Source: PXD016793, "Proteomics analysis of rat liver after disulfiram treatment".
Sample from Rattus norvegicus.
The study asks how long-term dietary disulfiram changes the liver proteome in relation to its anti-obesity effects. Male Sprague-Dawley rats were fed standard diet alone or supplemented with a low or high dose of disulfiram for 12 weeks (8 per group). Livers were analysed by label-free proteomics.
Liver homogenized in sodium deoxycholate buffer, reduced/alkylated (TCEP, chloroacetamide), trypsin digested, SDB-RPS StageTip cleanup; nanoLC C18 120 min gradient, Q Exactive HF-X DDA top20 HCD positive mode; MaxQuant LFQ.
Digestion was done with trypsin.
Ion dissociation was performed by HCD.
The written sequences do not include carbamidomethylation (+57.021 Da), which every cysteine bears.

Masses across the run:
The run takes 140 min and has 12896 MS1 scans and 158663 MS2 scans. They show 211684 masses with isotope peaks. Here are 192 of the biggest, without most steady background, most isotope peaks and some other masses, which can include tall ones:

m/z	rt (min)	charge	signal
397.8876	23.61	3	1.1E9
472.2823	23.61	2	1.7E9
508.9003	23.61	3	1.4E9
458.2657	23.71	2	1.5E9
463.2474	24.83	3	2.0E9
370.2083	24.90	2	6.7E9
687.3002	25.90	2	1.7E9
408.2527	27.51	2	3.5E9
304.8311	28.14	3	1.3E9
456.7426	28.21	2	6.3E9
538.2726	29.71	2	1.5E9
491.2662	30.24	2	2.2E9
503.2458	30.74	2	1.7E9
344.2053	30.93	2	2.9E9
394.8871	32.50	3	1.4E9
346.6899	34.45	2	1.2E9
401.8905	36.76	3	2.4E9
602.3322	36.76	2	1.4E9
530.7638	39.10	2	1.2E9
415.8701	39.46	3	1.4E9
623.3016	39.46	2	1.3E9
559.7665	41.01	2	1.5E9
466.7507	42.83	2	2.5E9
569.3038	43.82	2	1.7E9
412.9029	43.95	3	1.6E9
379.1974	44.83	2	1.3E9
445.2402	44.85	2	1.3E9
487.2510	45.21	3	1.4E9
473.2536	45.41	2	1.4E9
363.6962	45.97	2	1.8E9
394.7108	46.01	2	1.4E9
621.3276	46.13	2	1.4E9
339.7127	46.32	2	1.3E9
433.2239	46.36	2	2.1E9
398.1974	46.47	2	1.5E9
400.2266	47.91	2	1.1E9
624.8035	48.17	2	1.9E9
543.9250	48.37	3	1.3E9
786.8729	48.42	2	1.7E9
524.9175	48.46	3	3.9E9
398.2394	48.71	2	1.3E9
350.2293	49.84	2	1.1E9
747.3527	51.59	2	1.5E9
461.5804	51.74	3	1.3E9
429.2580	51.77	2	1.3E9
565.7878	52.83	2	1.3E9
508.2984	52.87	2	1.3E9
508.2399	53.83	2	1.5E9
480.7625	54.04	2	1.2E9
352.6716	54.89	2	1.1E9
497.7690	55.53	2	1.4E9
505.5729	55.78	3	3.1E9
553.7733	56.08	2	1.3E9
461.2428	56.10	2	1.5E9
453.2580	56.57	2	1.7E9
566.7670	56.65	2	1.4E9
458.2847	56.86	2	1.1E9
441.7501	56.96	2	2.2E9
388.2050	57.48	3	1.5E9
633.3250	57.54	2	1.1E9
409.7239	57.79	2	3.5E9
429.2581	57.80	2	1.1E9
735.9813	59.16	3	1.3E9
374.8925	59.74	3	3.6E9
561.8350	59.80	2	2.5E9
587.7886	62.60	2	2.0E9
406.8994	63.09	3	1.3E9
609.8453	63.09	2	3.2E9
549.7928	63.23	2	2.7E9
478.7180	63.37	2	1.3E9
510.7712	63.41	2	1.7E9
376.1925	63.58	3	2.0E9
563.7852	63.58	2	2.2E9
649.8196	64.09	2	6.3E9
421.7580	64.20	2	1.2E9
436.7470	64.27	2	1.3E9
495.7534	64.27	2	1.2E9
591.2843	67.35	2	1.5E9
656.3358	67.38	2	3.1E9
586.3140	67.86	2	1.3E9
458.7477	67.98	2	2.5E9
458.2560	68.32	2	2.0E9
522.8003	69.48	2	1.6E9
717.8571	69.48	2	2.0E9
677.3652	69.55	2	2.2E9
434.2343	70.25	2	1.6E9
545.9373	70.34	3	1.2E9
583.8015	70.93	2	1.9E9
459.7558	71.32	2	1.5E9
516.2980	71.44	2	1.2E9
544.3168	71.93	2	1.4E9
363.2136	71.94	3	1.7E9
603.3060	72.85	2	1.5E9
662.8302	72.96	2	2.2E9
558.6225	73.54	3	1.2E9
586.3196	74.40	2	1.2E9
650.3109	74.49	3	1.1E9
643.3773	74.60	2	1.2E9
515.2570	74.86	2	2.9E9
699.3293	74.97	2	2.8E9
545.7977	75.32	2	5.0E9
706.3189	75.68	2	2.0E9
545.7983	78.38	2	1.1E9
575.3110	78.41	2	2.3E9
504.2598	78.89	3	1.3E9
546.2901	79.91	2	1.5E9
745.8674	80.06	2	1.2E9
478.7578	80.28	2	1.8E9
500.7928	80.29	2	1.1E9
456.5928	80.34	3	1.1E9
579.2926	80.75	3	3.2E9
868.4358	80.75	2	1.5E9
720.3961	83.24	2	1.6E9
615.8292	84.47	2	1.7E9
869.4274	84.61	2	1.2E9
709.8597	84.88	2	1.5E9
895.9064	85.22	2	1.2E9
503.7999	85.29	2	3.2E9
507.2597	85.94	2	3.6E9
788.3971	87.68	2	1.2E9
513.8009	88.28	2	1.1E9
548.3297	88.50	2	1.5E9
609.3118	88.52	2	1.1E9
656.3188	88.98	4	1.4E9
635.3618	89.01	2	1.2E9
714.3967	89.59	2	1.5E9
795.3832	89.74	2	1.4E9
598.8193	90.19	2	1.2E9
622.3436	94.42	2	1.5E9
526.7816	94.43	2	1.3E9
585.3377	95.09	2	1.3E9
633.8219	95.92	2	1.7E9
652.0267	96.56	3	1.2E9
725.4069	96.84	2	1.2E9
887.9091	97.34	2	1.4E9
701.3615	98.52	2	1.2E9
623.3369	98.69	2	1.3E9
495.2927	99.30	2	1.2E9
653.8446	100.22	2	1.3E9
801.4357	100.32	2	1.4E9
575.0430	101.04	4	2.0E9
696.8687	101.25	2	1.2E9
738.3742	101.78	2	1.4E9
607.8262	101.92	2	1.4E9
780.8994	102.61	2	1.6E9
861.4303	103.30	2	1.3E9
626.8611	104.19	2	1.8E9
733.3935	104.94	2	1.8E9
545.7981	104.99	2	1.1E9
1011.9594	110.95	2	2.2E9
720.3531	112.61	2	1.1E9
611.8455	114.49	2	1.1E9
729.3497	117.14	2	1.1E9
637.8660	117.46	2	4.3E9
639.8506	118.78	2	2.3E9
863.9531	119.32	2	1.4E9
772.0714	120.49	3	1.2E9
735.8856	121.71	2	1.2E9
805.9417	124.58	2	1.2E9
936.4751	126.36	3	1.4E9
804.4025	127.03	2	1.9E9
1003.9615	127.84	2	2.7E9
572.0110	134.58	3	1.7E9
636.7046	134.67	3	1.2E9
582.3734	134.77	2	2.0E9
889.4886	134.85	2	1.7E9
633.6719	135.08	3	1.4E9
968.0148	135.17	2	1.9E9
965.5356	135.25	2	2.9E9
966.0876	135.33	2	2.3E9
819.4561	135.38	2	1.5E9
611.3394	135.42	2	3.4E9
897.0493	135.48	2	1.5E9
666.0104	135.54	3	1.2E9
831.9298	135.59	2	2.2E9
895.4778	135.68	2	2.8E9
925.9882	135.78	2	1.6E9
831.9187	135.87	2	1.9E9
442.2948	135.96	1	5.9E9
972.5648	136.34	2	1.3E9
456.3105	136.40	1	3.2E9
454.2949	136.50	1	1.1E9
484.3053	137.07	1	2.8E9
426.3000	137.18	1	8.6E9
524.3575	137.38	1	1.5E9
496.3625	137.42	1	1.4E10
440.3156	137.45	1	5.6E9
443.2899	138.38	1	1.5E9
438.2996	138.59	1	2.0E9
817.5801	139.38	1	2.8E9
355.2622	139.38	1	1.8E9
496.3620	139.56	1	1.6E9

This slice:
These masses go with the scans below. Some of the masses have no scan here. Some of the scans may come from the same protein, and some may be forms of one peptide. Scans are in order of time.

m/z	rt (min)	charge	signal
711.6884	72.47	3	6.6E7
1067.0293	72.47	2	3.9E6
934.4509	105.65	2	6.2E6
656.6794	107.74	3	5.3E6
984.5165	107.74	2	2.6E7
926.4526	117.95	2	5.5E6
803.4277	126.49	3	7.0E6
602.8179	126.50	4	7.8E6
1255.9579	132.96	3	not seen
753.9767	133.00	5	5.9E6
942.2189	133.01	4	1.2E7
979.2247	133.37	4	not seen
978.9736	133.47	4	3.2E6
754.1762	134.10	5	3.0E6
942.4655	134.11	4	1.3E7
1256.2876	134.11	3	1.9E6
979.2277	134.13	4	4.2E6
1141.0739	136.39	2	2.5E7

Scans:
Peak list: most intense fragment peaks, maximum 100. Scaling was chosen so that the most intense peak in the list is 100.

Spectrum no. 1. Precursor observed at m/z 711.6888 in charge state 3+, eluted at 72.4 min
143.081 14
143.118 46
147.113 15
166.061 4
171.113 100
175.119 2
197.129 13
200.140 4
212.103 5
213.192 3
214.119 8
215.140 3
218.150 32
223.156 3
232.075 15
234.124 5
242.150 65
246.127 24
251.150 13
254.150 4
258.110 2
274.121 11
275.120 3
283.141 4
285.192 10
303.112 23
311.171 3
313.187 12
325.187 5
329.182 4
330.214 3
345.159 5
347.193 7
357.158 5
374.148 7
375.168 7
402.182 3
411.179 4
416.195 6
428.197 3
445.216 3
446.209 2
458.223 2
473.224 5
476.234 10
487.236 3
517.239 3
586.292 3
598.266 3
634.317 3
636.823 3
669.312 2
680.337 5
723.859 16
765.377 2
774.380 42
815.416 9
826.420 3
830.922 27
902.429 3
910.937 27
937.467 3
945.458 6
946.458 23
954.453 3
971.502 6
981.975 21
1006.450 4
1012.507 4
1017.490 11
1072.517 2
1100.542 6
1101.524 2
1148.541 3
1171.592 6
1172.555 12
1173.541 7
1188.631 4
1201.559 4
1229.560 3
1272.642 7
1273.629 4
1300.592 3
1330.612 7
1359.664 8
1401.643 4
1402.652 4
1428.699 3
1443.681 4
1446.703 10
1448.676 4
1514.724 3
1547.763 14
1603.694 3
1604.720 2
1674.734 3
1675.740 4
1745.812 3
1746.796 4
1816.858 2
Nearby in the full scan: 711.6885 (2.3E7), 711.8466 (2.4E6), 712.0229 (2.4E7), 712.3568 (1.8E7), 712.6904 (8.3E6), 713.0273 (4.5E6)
Proposed peptide: VAAACLTSSTAERPLEEEAK (confidence 0.99)
Protein: Glycerate kinase (Glyctk, Q0VGK3)
Fragment ions: 143.08 = int(AA), 143.12 = a2, 147.11 = y1, 171.11 = b2, 197.13 = int(LT-H2O), 200.14 = y2-H2O, 214.12 = int(AAA), 215.14 = int(LT), 218.15 = y2, 232.08 = int(AC), 242.15 = b3, 246.13 = int(CL-CO), 274.12 = int(CL), 285.19 = a4, 303.11 = int(AAC), 313.19 = b4, 329.18 = y3-H2O, 345.16 = int(ACL), 347.19 = y3, 357.16 = int(CLT-H2O), 374.15 = int(AAAC), 375.17 = int(CLT), 416.20 = int(AACL), 446.21 = int(ACLT), 458.22 = y4-H2O, 476.23 = y4, 636.82 = y11++, 669.31 = int(PLEEEA), 680.34 = y12++, 723.86 = y13++, 765.38 = y14-H2O++, 774.38 = b8, 815.42 = y7, 830.92 = y15++, 902.43 = y16-NH3++, 910.94 = y16++, 946.46 = y17++, 981.98 = y18++, 1017.49 = y19++, 1171.59 = y10, 1272.64 = y11, 1359.66 = y12, 1428.70 = y13-H2O, 1446.70 = y13, 1547.76 = y14

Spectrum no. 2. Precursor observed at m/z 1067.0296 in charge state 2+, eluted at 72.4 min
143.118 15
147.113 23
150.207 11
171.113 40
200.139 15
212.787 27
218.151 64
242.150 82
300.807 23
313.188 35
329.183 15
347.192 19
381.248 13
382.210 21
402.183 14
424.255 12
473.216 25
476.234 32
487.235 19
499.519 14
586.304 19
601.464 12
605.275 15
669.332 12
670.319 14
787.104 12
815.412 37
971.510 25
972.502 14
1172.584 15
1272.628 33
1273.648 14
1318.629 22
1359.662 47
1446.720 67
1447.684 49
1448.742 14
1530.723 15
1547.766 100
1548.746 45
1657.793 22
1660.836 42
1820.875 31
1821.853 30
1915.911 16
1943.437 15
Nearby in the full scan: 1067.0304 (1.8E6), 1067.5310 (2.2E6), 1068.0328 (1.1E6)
Same neutral mass as scan 1, at another charge and at about the same time. Shared peaks include that scan's y2, y3, y4, y7, y11, y12, y13 and y14.
Proposed peptide: VAAACLTSSTAERPLEEEAK (confidence 0.99)
Protein: Glycerate kinase (Glyctk, Q0VGK3)
Fragment ions: 143.12 = a2, 147.11 = y1, 171.11 = b2, 200.14 = y2-H2O, 218.15 = y2, 242.15 = b3, 313.19 = b4, 329.18 = y3-H2O, 347.19 = y3, 473.22 = b5, 476.23 = y4, 586.30 = b6, 605.28 = y5, 669.33 = b7-H2O, 815.41 = y7, 971.51 = y8, 1272.63 = y11, 1318.63 = b13, 1359.66 = y12, 1446.72 = y13, 1530.72 = y14-NH3, 1547.77 = y14, 1657.79 = b16, 1660.84 = y15, 1820.88 = y16, 1915.91 = b18

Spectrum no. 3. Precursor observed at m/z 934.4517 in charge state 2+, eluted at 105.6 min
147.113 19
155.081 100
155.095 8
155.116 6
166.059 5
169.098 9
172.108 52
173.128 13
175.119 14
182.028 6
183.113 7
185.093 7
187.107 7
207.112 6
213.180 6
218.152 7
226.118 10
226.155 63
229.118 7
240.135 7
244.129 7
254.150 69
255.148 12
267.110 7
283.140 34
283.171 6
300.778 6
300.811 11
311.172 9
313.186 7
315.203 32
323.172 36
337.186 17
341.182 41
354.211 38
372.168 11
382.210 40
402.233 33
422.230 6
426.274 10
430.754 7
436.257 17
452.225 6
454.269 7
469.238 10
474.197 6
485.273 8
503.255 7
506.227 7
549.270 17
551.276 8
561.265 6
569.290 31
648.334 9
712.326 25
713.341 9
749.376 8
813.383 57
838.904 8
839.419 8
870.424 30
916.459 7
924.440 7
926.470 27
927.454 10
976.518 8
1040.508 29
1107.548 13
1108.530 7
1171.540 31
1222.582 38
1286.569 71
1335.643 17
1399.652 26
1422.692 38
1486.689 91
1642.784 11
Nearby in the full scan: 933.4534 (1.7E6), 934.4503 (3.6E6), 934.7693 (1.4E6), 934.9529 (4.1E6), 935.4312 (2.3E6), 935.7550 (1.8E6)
Proposed peptide: GAPGVSIDMNITYM(ox)SPAK (confidence 0.99)
Protein: Acyl-coenzyme A thioesterase 13 (Acot13, A6KLF5)
Fragment ions: 147.11 = y1, 155.08 = int(PG), 169.10 = int(AP), 185.09 = int(SP), 187.11 = int(VS), 218.15 = y2, 226.12 = b3, 229.12 = int(ID), 244.13 = int(GVS), 254.15 = int(PGV), 283.14 = b4, 315.20 = y3, 341.18 = int(PGVS), 354.21 = a5, 382.21 = b5, 402.23 = y4, 454.27 = int(PGVSI), 469.24 = b6, 485.27 = y5-CH4SO, 549.27 = y5, 569.29 = int(PGVSID), 648.33 = y6-CH4SO, 712.33 = y6, 813.38 = y7, 870.42 = y16++, 924.44 = b10-H2O, 926.47 = y8, 1040.51 = y9, 1107.55 = y10-CH4SO, 1171.54 = y10, 1222.58 = y11-CH4SO, 1286.57 = y11, 1399.65 = y12, 1422.69 = y13-CH4SO, 1486.69 = y13, 1642.78 = y15

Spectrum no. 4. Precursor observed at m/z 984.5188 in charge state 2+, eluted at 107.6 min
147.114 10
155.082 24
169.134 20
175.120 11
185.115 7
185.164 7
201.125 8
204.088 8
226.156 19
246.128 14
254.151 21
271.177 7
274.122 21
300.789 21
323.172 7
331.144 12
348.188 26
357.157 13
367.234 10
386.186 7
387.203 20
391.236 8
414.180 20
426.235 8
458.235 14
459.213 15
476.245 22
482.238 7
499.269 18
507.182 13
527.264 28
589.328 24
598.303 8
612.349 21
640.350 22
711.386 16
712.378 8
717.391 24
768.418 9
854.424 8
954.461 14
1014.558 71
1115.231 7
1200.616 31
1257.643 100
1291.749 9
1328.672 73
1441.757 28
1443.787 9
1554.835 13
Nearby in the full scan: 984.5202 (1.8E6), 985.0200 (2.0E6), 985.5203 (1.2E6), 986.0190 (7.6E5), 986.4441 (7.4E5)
Proposed peptide: GPVCLLAGGEPTVQLQGSGK (confidence 0.99)
Protein: Glycerate kinase (Glyctk, Q0VGK3)
Fragment ions: 147.11 = y1, 155.08 = b2, 201.13 = int(TV), 226.16 = a3, 246.13 = int(CL-CO), 254.15 = b3, 274.12 = int(CL), 348.19 = y4, 357.16 = int(PVC), 386.19 = a4, 387.20 = int(CLL), 414.18 = b4, 426.24 = int(PTVQ), 458.24 = y5-H2O, 459.21 = y5-NH3, 476.25 = y5, 499.27 = y10-NH3++, 527.26 = b5, 589.33 = y6, 612.35 = a6, 640.35 = b6, 711.39 = b7, 712.38 = y15-H2O++, 717.39 = y7, 768.42 = b8, 954.46 = b10, 1014.56 = y10, 1200.62 = y12, 1257.64 = y13, 1328.67 = y14, 1441.76 = y15, 1554.84 = y16

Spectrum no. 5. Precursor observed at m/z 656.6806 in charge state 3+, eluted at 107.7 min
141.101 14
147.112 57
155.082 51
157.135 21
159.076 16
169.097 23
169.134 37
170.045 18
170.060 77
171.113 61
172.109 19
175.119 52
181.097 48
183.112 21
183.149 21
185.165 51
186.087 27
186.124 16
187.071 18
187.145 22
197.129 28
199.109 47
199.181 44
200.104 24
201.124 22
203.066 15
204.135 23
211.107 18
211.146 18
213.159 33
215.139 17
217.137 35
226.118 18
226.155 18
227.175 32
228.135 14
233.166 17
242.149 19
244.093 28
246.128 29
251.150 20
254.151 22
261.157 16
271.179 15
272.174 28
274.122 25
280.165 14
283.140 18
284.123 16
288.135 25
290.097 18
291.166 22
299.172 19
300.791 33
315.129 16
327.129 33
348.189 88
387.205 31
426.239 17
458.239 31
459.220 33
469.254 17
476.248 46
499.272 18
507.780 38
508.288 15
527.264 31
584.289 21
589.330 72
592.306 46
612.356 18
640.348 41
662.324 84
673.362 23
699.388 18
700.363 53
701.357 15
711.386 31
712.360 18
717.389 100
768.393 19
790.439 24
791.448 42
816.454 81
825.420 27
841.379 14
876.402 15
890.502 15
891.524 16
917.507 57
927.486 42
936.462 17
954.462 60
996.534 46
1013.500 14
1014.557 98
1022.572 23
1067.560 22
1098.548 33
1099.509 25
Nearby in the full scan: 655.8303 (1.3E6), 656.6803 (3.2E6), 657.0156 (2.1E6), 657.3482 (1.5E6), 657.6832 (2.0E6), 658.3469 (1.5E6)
Same neutral mass as scan 4, at another charge and at about the same time. Recurring here: that scan's b7, b10, y1, y4, y5, y6, y7 and y10.
Proposed peptide: GPVCLLAGGEPTVQLQGSGK (confidence 0.99)
Protein: Glycerate kinase (Glyctk, Q0VGK3)
Fragment ions: 147.11 = y1, 155.08 = b2, 159.08 = int(GE-CO), 169.13 = int(PV-CO), 171.11 = int(PT-CO), 181.10 = int(PT-H2O), 183.11 = int(TV-H2O), 186.09 = int(QG), 186.12 = y2-H2O, 187.07 = int(GE), 197.13 = int(PV), 199.11 = int(PT), 199.18 = int(LL-CO), 201.12 = int(TV), 204.14 = y2, 226.16 = a3, 227.18 = int(LL), 228.14 = int(VQ), 242.15 = int(QL), 244.09 = int(GGE), 246.13 = int(CL-CO), 254.15 = b3, 274.12 = int(CL), 284.12 = int(GEP), 291.17 = y3, 299.17 = int(LQG), 315.13 = int(AGGE), 348.19 = y4, 387.21 = int(CLL), 458.24 = y5-H2O, 459.22 = y5-NH3, 476.25 = y5, 499.27 = y10-NH3++, 507.78 = y10++, 527.26 = b5, 589.33 = y6, 592.31 = y12-NH3++, 612.36 = a6, 640.35 = b6, 699.39 = y7-H2O, 700.36 = y7-NH3, 711.39 = b7, 717.39 = y7, 768.39 = b8, 816.45 = y8, 825.42 = b9, 917.51 = y9, 936.46 = b10-H2O, 954.46 = b10, 996.53 = y10-H2O, 1014.56 = y10

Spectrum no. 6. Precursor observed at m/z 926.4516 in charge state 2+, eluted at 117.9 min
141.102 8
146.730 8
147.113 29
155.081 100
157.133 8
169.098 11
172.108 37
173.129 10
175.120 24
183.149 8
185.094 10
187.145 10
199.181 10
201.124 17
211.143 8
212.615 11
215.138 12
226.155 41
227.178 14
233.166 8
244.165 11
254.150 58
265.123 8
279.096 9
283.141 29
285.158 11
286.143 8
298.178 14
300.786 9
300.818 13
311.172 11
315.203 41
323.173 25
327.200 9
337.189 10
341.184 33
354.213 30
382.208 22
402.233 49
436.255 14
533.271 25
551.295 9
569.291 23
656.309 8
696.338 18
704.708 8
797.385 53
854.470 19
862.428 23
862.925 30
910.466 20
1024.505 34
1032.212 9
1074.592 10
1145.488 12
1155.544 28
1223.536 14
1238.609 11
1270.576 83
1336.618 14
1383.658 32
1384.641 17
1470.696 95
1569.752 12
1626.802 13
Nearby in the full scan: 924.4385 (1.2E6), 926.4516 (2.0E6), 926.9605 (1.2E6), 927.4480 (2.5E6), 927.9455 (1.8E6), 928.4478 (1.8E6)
Compared with scan 3, the neutral mass is about 16.00 Da lighter. The peaks in common include that scan's b4, b5, y1, y3 and y4. Moved by the same mass: that scan's y5 to 533.27, y6 to 696.34, y7 to 797.39, y8 to 910.47, y9 to 1024.51.
Proposed peptide: GAPGVSIDMNITYMSPAK (confidence 0.99)
Protein: Acyl-coenzyme A thioesterase 13 (Acot13, A6KLF5)
Fragment ions: 141.10 = int(AP-CO), 147.11 = y1, 155.08 = int(PG), 169.10 = int(AP), 185.09 = int(SP), 187.15 = int(IT-CO), 201.12 = y2-NH3, 215.14 = int(IT), 254.15 = int(PGV), 283.14 = b4, 298.18 = y3-NH3, 315.20 = y3, 341.18 = int(PGVS), 354.21 = a5, 382.21 = b5, 402.23 = y4, 533.27 = y5, 569.29 = int(PGVSID), 696.34 = y6, 797.39 = y7, 862.43 = y16++, 862.93 = y16++ M+1, 910.47 = y8, 1024.51 = y9, 1155.54 = y10, 1270.58 = y11, 1383.66 = y12, 1470.70 = y13, 1569.75 = y14, 1626.80 = y15

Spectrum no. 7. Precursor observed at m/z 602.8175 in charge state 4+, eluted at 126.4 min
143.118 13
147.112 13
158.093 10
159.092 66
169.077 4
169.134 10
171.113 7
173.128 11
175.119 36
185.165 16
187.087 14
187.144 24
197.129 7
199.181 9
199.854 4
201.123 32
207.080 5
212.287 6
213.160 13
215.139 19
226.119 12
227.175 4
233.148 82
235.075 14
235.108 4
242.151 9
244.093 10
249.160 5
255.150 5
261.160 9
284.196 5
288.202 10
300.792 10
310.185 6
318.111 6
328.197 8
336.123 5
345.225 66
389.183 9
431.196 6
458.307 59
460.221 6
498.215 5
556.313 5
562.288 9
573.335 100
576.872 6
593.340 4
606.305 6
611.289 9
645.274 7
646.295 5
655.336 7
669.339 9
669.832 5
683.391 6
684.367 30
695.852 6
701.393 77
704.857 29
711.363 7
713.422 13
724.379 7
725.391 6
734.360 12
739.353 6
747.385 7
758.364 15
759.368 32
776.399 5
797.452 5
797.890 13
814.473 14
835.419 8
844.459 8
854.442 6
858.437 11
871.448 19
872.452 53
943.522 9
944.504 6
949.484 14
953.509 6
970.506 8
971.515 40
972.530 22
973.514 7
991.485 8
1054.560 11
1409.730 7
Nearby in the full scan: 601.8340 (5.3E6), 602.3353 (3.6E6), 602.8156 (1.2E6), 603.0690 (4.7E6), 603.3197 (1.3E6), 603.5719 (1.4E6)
Proposed peptide: M(ox)STLLIHHPQYAWLQDLGLR (confidence 0.99)
Protein: Alpha-aminoadipic semialdehyde dehydrogenase (Aldh7a1, Q64057)
Fragment ions: 143.12 = int(LG-CO), 158.09 = y1-NH3, 159.09 = imm W, 171.11 = int(LG), 175.12 = y1, 187.14 = int(TL-CO), 197.13 = int(TL-H2O), 199.18 = int(LL-CO), 207.08 = a2, 215.14 = int(TL), 226.12 = int(PQ), 227.18 = int(LL), 235.08 = b2, 235.11 = int(YA), 242.15 = int(LQ), 244.09 = int(QD), 284.20 = int(LGL), 288.20 = y2, 318.11 = b3-H2O, 328.20 = y3-NH3, 336.12 = b3, 345.23 = y3, 389.18 = int(PQY), 431.20 = b4-H2O, 458.31 = y4, 460.22 = int(PQYA), 556.31 = y5-NH3, 562.29 = b5, 573.34 = y5, 646.30 = int(PQYAW), 669.34 = b11++, 683.39 = y6-H2O, 684.37 = y6-NH3, 695.85 = b12-H2O++, 701.39 = y6, 704.86 = b12++, 725.39 = y18+++, 797.45 = y7-NH3, 797.89 = b13++, 814.47 = y7, 854.44 = b14++, 858.44 = y14-H2O++, 949.48 = b8, 971.52 = y16-H2O++, 1054.56 = y9-NH3

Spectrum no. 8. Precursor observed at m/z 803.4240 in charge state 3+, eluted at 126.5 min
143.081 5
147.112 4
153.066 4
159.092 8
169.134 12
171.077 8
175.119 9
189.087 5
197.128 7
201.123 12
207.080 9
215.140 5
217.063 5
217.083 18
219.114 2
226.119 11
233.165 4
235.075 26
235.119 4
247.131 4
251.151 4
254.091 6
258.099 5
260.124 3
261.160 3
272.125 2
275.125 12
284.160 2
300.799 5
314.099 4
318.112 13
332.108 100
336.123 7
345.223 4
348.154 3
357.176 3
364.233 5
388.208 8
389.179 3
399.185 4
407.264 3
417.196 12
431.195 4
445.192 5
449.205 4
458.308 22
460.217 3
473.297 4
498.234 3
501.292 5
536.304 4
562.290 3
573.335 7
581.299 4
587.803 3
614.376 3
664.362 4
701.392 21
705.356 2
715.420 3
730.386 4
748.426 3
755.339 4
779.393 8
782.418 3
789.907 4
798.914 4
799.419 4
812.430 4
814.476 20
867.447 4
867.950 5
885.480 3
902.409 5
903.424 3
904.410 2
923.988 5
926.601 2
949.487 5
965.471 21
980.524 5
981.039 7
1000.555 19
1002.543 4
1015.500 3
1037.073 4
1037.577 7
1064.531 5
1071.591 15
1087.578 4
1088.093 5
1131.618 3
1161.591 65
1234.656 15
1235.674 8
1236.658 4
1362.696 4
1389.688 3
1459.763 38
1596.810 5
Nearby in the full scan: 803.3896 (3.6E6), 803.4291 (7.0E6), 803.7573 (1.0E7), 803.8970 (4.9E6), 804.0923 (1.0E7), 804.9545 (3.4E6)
Same neutral mass as scan 7, in a different charge state and at about the same time. Shared peaks include that scan's b5, b8, y1, y3, y4, y5, y6 and y7.
Proposed peptide: M(ox)STLLIHHPQYAWLQDLGLR (confidence 0.99)
Protein: Alpha-aminoadipic semialdehyde dehydrogenase (Aldh7a1, Q64057)
Fragment ions: 159.09 = imm W, 171.08 = b2-CH4SO, 175.12 = y1, 207.08 = a2, 217.06 = b2-H2O, 235.08 = b2, 272.13 = b3-CH4SO, 318.11 = b3-H2O, 336.12 = b3, 345.22 = y3, 357.18 = int(LQD), 364.23 = int(LIH), 388.21 = int(IHH), 389.18 = int(PQY), 431.20 = b4-H2O, 449.21 = b4, 458.31 = y4, 460.22 = int(PQYA), 501.29 = int(LIHH), 536.30 = y9++, 562.29 = b5, 573.34 = y5, 587.80 = b10++, 701.39 = y6, 730.39 = y12++, 789.91 = y13-H2O++, 798.91 = y13++, 799.42 = y13++ M+1, 812.43 = b7, 814.48 = y7, 867.45 = y14++, 867.95 = y14++ M+1, 923.99 = y15++, 949.49 = b8, 980.52 = y16++, 1000.56 = y8, 1037.07 = y17++, 1037.58 = y17++ M+1, 1071.59 = y9, 1234.66 = y10, 1362.70 = y11, 1459.76 = y12, 1596.81 = y13
Further peaks fit a co-eluting peptide: TDDIPVWDQEFLK (2+, m/z 803.39): 147.11 = y1, 217.08 = b2, 332.11 = b3, 407.26 = y3, 445.19 = b4, 664.36 = y5, 779.39 = y6, 965.47 = y7, 1161.59 = y9

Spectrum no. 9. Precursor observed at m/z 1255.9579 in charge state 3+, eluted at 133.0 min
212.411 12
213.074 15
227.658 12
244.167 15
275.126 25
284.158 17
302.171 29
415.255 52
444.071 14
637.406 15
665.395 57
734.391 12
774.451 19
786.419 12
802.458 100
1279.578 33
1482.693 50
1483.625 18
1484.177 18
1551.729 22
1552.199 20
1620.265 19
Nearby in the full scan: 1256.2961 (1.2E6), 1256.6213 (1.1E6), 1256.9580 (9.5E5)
Proposed peptide: STLLIHHPQYAWLQDLGLREDNEGVFNGSWGGR (confidence 0.60)
Protein: Alpha-aminoadipic semialdehyde dehydrogenase (Aldh7a1, Q64057), if the peptide is right
Fragment ions: 275.13 = int(HH), 284.16 = b3-H2O, 302.17 = b3, 415.26 = b4, 637.41 = a6, 665.40 = b6, 802.46 = b7, 1279.58 = y12, 1482.69 = y26++

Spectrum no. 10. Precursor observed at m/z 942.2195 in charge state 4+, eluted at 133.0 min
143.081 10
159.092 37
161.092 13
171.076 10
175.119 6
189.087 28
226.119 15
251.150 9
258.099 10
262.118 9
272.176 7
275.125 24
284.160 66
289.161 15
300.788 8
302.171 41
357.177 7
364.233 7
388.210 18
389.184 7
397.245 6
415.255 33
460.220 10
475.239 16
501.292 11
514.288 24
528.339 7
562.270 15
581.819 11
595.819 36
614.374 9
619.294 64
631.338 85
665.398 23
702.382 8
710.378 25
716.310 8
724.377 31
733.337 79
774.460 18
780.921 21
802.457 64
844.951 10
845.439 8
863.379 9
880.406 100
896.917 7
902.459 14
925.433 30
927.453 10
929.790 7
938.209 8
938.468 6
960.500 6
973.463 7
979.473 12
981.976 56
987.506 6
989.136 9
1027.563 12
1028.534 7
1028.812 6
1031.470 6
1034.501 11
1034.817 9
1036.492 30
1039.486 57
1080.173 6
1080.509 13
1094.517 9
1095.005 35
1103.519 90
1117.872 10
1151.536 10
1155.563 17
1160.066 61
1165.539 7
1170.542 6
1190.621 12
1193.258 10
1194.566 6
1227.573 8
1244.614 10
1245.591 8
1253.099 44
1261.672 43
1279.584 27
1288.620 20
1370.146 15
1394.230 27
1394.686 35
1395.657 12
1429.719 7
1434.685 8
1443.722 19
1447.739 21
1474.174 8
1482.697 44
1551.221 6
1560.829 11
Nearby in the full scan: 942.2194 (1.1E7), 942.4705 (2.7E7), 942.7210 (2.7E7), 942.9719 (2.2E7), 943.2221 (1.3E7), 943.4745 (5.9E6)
Proposed peptide: STLLIHHPQYAWLQDLGLREDNEGVFNGSWGGR (confidence 0.99)
Protein: Alpha-aminoadipic semialdehyde dehydrogenase (Aldh7a1, Q64057)
Fragment ions: 159.09 = imm W, 161.09 = a2, 171.08 = b2-H2O, 175.12 = y1, 189.09 = b2, 226.12 = int(PQ), 251.15 = int(IH), 262.12 = int(FN), 275.13 = int(HH), 284.16 = b3-H2O, 289.16 = y3, 302.17 = b3, 357.18 = int(LQD), 364.23 = int(LIH), 388.21 = int(IHH), 389.18 = int(PQY), 397.25 = b4-H2O, 415.26 = b4, 460.22 = int(PQYA), 475.24 = y4, 501.29 = int(LIHH), 514.29 = b9++, 528.34 = b5, 562.27 = y5, 595.82 = b10++, 619.29 = y6, 631.34 = b11++, 665.40 = b6, 716.31 = y7-NH3, 724.38 = b12++, 733.34 = y7, 774.46 = a7, 780.92 = b13++, 802.46 = b7, 844.95 = b14++, 863.38 = y8-NH3, 880.41 = y8, 896.92 = y16++, 902.46 = b15++, 925.43 = y17++, 929.79 = b24+++, 973.46 = y18-NH3++, 979.47 = y9, 981.98 = y18++, 987.51 = b17++, 1027.56 = b9, 1034.50 = y27+++, 1036.49 = y10, 1039.49 = y19++, 1080.17 = y28+++, 1080.51 = y28+++ M+1, 1094.52 = y20-H2O++, 1095.01 = y20-NH3++, 1103.52 = y20++, 1117.87 = y29+++, 1151.54 = y21-NH3++, 1155.56 = y30+++, 1160.07 = y21++, 1165.54 = y11, 1190.62 = b10, 1193.26 = y31+++, 1253.10 = y22++, 1261.67 = b11, 1279.58 = y12, 1288.62 = y23++, 1370.15 = y24++, 1429.72 = b12-H2O, 1443.72 = b25++, 1447.74 = b12, 1474.17 = y26-NH3++, 1482.70 = y26++, 1551.22 = y27++, 1560.83 = b13

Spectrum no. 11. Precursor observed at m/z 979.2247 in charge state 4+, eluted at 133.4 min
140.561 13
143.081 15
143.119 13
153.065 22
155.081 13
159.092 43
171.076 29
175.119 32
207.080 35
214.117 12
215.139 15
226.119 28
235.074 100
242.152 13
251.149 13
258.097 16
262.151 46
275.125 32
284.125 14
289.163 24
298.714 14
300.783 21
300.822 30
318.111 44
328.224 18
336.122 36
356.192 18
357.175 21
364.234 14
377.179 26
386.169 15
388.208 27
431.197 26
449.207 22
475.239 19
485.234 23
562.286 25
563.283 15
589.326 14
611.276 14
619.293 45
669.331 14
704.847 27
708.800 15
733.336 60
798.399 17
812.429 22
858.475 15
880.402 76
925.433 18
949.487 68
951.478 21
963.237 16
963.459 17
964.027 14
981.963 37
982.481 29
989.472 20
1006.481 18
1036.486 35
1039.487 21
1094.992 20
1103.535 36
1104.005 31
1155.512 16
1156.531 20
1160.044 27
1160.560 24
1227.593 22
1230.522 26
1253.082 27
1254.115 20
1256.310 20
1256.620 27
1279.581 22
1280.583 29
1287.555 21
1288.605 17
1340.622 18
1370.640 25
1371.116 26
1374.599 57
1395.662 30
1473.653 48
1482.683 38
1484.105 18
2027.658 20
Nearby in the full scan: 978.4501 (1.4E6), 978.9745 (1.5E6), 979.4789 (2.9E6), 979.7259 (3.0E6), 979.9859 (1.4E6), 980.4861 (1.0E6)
Proposed peptide: M(ox)STLLIHHPQYAWLQDLGLREDNEGVFNGSWGGR selected as M+1 (confidence 0.60) or M(ox)STLLIHHPQYAWLQ(deam)DLGLREDNEGVFNGSWGGR (confidence 0.40)
The 1 Da shift has two readings: isotope or deamidation.
Protein: Alpha-aminoadipic semialdehyde dehydrogenase (Aldh7a1, Q64057)
Fragment ions, taking the likeliest candidate: 159.09 = imm W, 171.08 = b2-CH4SO, 175.12 = y1, 207.08 = a2, 215.14 = int(TL), 226.12 = int(PQ), 235.07 = b2, 251.15 = int(IH), 275.13 = int(HH), 289.16 = y3, 318.11 = b3-H2O, 328.22 = int(TLL), 336.12 = b3, 357.18 = int(LQD), 364.23 = int(LIH), 388.21 = int(IHH), 431.20 = b4-H2O, 449.21 = b4, 475.24 = y4, 562.29 = b5, 619.29 = y6, 669.33 = b11++, 704.85 = b12++, 733.34 = y7, 812.43 = b7, 880.40 = y8, 925.43 = y17++, 949.49 = b8, 981.96 = y18++, 1036.49 = y10, 1039.49 = y19++, 1094.99 = y20-NH3++, 1103.54 = y20++, 1160.04 = y21++, 1253.08 = y22++, 1279.58 = y12, 1280.58 = y12 M+1, 1288.61 = y23++, 1482.68 = y26++

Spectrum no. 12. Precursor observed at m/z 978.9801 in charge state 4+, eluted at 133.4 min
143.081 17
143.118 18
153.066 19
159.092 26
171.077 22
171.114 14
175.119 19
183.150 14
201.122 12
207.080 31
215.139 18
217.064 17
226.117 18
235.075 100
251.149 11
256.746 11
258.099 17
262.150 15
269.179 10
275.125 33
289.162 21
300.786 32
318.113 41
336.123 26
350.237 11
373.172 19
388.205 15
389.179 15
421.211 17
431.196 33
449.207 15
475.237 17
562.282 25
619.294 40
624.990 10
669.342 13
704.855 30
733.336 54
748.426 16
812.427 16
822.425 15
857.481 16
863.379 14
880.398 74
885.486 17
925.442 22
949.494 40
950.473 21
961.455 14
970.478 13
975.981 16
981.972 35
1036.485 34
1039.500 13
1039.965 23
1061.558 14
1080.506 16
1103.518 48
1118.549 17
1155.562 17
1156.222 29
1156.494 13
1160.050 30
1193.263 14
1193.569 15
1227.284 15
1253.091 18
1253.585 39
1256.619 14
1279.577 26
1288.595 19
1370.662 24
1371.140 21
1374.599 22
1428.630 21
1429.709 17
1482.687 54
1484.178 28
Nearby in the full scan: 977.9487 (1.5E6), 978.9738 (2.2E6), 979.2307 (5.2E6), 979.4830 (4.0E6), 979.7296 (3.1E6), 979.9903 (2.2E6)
Against scan 8, the neutral mass is about 1504.64 Da heavier. Recurring here: that scan's b2, b3, b4, b5, b7, b8 and y1. Moved by the same mass, divided by the ion's charge: that scan's y12++ to 1482.69 (y26++ here).
Proposed peptide: M(ox)STLLIHHPQYAWLQDLGLREDNEGVFNGSWGGR (confidence 0.99)
Protein: Alpha-aminoadipic semialdehyde dehydrogenase (Aldh7a1, Q64057)
Fragment ions: 143.12 = int(LG-CO), 159.09 = imm W, 171.08 = b2-CH4SO, 171.11 = int(LG), 175.12 = y1, 207.08 = a2, 215.14 = int(TL), 217.06 = b2-H2O, 226.12 = int(PQ), 235.08 = b2, 251.15 = int(IH), 275.13 = int(HH), 289.16 = y3, 318.11 = b3-H2O, 336.12 = b3, 389.18 = int(PQY), 421.21 = a4, 431.20 = b4-H2O, 449.21 = b4, 475.24 = y4, 562.28 = b5, 619.29 = y6, 669.34 = b11++, 704.86 = b12++, 733.34 = y7, 812.43 = b7, 863.38 = y8-NH3, 880.40 = y8, 925.44 = y17++, 949.49 = b8, 961.46 = y9-H2O, 975.98 = b16++, 981.97 = y18++, 1036.49 = y10, 1039.50 = y19++, 1103.52 = y20++, 1155.56 = y30+++, 1160.05 = y21++, 1193.26 = y31+++, 1253.09 = y22++, 1253.59 = y22++ M+1, 1279.58 = y12, 1288.60 = y23++, 1482.69 = y26++

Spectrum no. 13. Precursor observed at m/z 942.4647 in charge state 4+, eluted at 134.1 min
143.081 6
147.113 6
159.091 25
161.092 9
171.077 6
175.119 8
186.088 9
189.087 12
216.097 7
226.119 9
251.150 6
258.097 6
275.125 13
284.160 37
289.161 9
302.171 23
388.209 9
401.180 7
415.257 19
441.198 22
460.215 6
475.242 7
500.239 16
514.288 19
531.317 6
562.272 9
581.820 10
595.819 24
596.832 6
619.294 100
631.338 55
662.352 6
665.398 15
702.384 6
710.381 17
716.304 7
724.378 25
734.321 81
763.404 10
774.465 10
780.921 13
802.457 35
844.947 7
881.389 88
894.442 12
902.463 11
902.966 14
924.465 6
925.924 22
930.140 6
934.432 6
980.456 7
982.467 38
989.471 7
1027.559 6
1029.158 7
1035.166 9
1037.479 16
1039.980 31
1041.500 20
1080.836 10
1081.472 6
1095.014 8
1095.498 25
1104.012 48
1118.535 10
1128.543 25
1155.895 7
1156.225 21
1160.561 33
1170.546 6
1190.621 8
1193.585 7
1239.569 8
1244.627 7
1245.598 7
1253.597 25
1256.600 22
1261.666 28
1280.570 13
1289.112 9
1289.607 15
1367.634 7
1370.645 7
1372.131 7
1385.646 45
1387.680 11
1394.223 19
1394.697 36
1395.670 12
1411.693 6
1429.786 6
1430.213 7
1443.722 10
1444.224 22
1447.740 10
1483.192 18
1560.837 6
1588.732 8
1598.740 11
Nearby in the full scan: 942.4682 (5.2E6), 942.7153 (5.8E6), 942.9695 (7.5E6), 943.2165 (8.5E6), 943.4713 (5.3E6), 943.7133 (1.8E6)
Against scan 10, the neutral mass is about 0.98 Da heavier. Recurring here: that scan's b14++, b15++, b25++, y1, y3, y4, y5 and y6. Moved by the same mass: scan 10's y7 to 734.32, y8 to 881.39, y9 to 980.46, y10 to 1037.48, y12 to 1280.57.
Proposed peptide: STLLIHHPQYAWLQDLGLREDNEGVFN(deam)GSWGGR (confidence 0.99)
Protein: Alpha-aminoadipic semialdehyde dehydrogenase (Aldh7a1, Q64057)
Fragment ions: 159.09 = imm W, 161.09 = a2, 171.08 = b2-H2O, 175.12 = y1, 189.09 = b2, 226.12 = int(PQ), 251.15 = int(IH), 275.13 = int(HH), 284.16 = b3-H2O, 289.16 = y3, 302.17 = b3, 388.21 = int(IHH), 401.18 = int(RED), 415.26 = b4, 441.20 = y8++, 475.24 = y4, 500.24 = int(HHPQ), 514.29 = b9++, 562.27 = y5, 595.82 = b10++, 619.29 = y6, 631.34 = b11++, 665.40 = b6, 716.30 = y7-H2O, 724.38 = b12++, 734.32 = y7, 774.47 = a7, 780.92 = b13++, 802.46 = b7, 844.95 = b14++, 881.39 = y8, 902.46 = b15++, 902.97 = b15++ M+1, 925.92 = y17++, 980.46 = y9, 982.47 = y18++, 1027.56 = b9, 1037.48 = y10, 1039.98 = y19++, 1095.01 = y20-H2O++, 1095.50 = y20-NH3++, 1104.01 = y20++, 1155.90 = y30+++, 1156.23 = y30+++ M+1, 1160.56 = y21++, 1190.62 = b10, 1193.59 = y31+++, 1244.63 = b11-NH3, 1253.60 = y22++, 1261.67 = b11, 1280.57 = y12, 1289.11 = y23++, 1289.61 = y23++ M+1, 1370.65 = y24++, 1443.72 = b25++, 1444.22 = b25++ M+1, 1447.74 = b12, 1483.19 = y26++, 1560.84 = b13

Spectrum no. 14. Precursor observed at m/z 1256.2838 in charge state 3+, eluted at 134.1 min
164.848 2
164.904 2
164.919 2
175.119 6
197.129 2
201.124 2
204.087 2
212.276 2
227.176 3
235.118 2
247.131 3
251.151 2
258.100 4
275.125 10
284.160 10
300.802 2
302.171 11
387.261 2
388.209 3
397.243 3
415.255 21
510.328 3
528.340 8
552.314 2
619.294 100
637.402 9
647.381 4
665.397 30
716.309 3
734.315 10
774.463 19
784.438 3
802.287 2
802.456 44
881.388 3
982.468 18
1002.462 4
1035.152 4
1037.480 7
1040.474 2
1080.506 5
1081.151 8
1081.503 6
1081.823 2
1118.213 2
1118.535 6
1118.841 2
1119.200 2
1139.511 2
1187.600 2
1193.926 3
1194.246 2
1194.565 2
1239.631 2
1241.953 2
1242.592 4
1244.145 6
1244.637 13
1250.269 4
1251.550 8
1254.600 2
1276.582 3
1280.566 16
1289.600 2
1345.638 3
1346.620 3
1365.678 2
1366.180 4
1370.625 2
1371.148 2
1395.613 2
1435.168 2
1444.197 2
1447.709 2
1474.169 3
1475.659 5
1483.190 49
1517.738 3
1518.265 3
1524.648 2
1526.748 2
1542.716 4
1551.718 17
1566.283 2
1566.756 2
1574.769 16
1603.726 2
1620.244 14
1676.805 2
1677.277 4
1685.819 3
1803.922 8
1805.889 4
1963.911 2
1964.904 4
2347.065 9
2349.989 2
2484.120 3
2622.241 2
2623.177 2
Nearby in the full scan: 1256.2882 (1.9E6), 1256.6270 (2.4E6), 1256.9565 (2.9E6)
Same neutral mass as scan 13, in a different charge state and at about the same time. Recurring here: that scan's y6, y7, y8, y10, y12, y18++, y24++ and y26++.
Proposed peptide: STLLIHHPQYAWLQDLGLREDNEGVFN(deam)GSWGGR (confidence 0.90)
Protein: Alpha-aminoadipic semialdehyde dehydrogenase (Aldh7a1, Q64057)
Fragment ions: 175.12 = y1, 227.18 = int(LL), 235.12 = int(HP), 247.13 = int(HH-CO), 251.15 = int(IH), 275.13 = int(HH), 284.16 = b3-H2O, 302.17 = b3, 387.26 = a4, 388.21 = int(IHH), 397.24 = b4-H2O, 415.26 = b4, 510.33 = b5-H2O, 528.34 = b5, 619.29 = y6, 637.40 = a6, 647.38 = b6-H2O, 665.40 = b6, 716.31 = y7-H2O, 734.32 = y7, 774.46 = a7, 784.44 = b7-H2O, 802.46 = b7, 881.39 = y8, 982.47 = y18++, 1037.48 = y10, 1244.15 = b21++, 1244.64 = b11-NH3, 1250.27 = parent-H2O+++, 1280.57 = y12, 1365.68 = b23++, 1366.18 = b23++ M+1, 1370.63 = y24++, 1395.61 = y13, 1474.17 = y26-H2O++, 1483.19 = y26++, 1524.65 = y14, 1542.72 = y27-H2O++, 1551.72 = y27++, 1566.28 = b27-NH3++, 1574.77 = b27++, 1620.24 = y28++, 1676.81 = y29++, 1803.92 = b15, 1963.91 = y18, 1964.90 = y18 M+1

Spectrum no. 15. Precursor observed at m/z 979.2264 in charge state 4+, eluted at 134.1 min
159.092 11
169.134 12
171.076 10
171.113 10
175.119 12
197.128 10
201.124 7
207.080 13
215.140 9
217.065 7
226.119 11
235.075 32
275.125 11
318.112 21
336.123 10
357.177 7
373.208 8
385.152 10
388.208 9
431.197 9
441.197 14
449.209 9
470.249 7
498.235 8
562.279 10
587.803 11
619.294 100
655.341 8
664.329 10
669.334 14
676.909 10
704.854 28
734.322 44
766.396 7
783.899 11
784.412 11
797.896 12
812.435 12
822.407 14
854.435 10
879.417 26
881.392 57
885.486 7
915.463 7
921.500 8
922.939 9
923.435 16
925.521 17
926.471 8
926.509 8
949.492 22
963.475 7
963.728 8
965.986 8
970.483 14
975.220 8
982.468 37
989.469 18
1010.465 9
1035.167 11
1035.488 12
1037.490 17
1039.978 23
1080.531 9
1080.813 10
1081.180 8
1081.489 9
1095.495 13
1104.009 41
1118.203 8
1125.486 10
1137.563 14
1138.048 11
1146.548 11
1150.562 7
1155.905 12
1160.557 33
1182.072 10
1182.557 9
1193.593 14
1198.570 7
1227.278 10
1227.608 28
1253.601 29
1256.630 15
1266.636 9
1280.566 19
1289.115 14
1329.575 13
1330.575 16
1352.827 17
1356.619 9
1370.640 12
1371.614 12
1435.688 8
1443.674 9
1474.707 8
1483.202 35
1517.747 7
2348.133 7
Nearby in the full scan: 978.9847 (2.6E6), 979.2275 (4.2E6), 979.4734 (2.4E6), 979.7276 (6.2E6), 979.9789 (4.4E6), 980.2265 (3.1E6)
Against scan 12, this peptide measures about 0.99 Da heavier. Recurring here: that scan's b3, b4, b7, b8, b11++, b12++, y1 and y6. Moved by the same mass, divided by the ion's charge: scan 12's y7 to 734.32, y8 to 881.39, y10 to 1037.49, y12 to 1280.57, y18++ to 982.47.
Proposed peptide: M(ox)STLLIHHPQYAWLQDLGLREDNEGVFN(deam)GSWGGR (confidence 0.99)
Protein: Alpha-aminoadipic semialdehyde dehydrogenase (Aldh7a1, Q64057)
Fragment ions: 159.09 = imm W, 171.08 = b2-CH4SO, 171.11 = int(LG), 175.12 = y1, 197.13 = int(TL-H2O), 207.08 = a2, 215.14 = int(TL), 217.07 = b2-H2O, 226.12 = int(PQ), 235.08 = b2, 275.13 = int(HH), 318.11 = b3-H2O, 336.12 = b3, 357.18 = int(LQD), 388.21 = int(IHH), 431.20 = b4-H2O, 441.20 = y8++, 449.21 = b4, 587.80 = b10++, 619.29 = y6, 669.33 = b11++, 704.85 = b12++, 734.32 = y7, 797.90 = b13++, 812.44 = b7, 854.44 = b14++, 881.39 = y8, 921.50 = a8, 949.49 = b8, 982.47 = y18++, 1037.49 = y10, 1039.98 = y19++, 1095.50 = y20-NH3++, 1104.01 = y20++, 1118.20 = b29+++, 1155.91 = y30+++, 1160.56 = y21++, 1193.59 = y31+++, 1227.28 = y32+++, 1227.61 = y32+++ M+1, 1253.60 = y22++, 1280.57 = y12, 1289.12 = y23++, 1370.64 = y24++, 1474.71 = y26-NH3++, 1483.20 = y26++

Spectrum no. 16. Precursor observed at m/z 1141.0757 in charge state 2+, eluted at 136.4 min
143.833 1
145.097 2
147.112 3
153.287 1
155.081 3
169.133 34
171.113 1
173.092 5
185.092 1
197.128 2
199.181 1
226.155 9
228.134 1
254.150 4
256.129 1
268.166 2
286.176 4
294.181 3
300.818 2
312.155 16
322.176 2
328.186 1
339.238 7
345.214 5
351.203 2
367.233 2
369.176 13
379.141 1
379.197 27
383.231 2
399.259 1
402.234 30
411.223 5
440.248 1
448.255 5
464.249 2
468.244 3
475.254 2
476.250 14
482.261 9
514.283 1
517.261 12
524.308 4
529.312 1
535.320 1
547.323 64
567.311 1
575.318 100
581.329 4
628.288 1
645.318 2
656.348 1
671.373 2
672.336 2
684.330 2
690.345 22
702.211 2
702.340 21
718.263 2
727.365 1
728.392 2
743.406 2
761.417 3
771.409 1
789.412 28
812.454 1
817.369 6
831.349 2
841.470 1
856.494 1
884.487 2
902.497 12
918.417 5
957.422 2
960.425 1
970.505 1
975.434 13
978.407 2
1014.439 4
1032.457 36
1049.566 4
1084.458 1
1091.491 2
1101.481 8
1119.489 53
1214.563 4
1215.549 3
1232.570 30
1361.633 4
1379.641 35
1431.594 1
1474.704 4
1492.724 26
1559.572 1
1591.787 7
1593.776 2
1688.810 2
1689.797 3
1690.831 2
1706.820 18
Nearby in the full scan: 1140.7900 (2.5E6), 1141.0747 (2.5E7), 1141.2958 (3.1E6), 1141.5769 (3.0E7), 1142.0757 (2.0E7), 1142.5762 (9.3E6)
Proposed peptide: (pyro)-QPLGPVDVLFLSGGTDGQDGPTK (confidence 0.99)
Protein: Glycerate kinase (Glyctk, Q0VGK3)
Fragment ions: 147.11 = y1, 155.08 = int(GP), 169.13 = int(PV-CO), 171.11 = int(LG), 197.13 = int(PV), 254.15 = int(GPV), 256.13 = int(GPT), 268.17 = int(PLG), 294.18 = a3, 312.16 = int(PVD), 322.18 = b3, 328.19 = y3-NH3, 345.21 = y3, 351.20 = a4, 367.23 = int(LGPV), 369.18 = int(GPVD), 379.20 = b4, 402.23 = y4, 411.22 = int(PVDV), 448.26 = a5, 475.25 = int(DVLF), 476.25 = b5, 517.26 = y5, 524.31 = int(PVDVL), 547.32 = a6, 575.32 = b6, 628.29 = y6-NH3, 645.32 = y6, 671.37 = int(PVDVLF), 672.34 = b7-H2O, 684.33 = y7-H2O, 690.35 = b7, 702.34 = y7, 761.42 = a8, 771.41 = b8-H2O, 789.41 = b8, 817.37 = y8, 884.49 = b9-H2O, 902.50 = b9, 918.42 = y9, 957.42 = y10-H2O, 975.43 = y10, 1014.44 = y11-H2O, 1032.46 = y11, 1049.57 = b10, 1101.48 = y12-H2O, 1119.49 = y12, 1214.56 = y13-H2O, 1215.55 = y13-NH3, 1232.57 = y13, 1361.63 = y14-H2O, 1379.64 = y14, 1474.70 = y15-H2O, 1492.72 = y15, 1591.79 = y16, 1688.81 = y17-H2O, 1689.80 = y17-NH3, 1706.82 = y17

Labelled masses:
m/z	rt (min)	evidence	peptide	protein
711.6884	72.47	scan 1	VAAACLTSSTAERPLEEEAK	Glyctk
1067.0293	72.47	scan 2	VAAACLTSSTAERPLEEEAK	Glyctk
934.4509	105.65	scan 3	GAPGVSIDMNITYM(ox)SPAK	Acot13
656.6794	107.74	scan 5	GPVCLLAGGEPTVQLQGSGK	Glyctk
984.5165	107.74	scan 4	GPVCLLAGGEPTVQLQGSGK	Glyctk
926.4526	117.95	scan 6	GAPGVSIDMNITYMSPAK	Acot13
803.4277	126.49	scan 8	M(ox)STLLIHHPQYAWLQDLGLR	Aldh7a1
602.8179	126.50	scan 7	M(ox)STLLIHHPQYAWLQDLGLR	Aldh7a1
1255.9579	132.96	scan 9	STLLIHHPQYAWLQDLGLREDNEGVFNGSWGGR (uncertain)	Aldh7a1, if the peptide is right
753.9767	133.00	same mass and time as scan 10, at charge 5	STLLIHHPQYAWLQDLGLREDNEGVFNGSWGGR	Aldh7a1
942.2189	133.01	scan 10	STLLIHHPQYAWLQDLGLREDNEGVFNGSWGGR	Aldh7a1
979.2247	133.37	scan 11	M(ox)STLLIHHPQYAWLQDLGLREDNEGVFNGSWGGR selected as M+1 (uncertain)	Aldh7a1
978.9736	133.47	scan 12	M(ox)STLLIHHPQYAWLQDLGLREDNEGVFNGSWGGR	Aldh7a1
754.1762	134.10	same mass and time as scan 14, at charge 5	STLLIHHPQYAWLQDLGLREDNEGVFN(deam)GSWGGR	Aldh7a1
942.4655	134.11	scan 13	STLLIHHPQYAWLQDLGLREDNEGVFN(deam)GSWGGR	Aldh7a1
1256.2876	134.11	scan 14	STLLIHHPQYAWLQDLGLREDNEGVFN(deam)GSWGGR	Aldh7a1
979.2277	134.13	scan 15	M(ox)STLLIHHPQYAWLQDLGLREDNEGVFN(deam)GSWGGR	Aldh7a1
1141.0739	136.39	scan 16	(pyro)-QPLGPVDVLFLSGGTDGQDGPTK	Glyctk

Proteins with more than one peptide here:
- Scans 1, 2, 4, 5 and 16: 3 peptides of Glycerate kinase (Glyctk, Q0VGK3). These scans cover residues 354-373, 400-419 and 437-459 of its 523 residues.
- Scans 7, 8, 10, 11, 12, 13, 14 and 15: 3 peptides of Alpha-aminoadipic semialdehyde dehydrogenase (Aldh7a1, Q64057). These scans cover residues 29-62 of its 539 residues. Scan 9 may belong here too.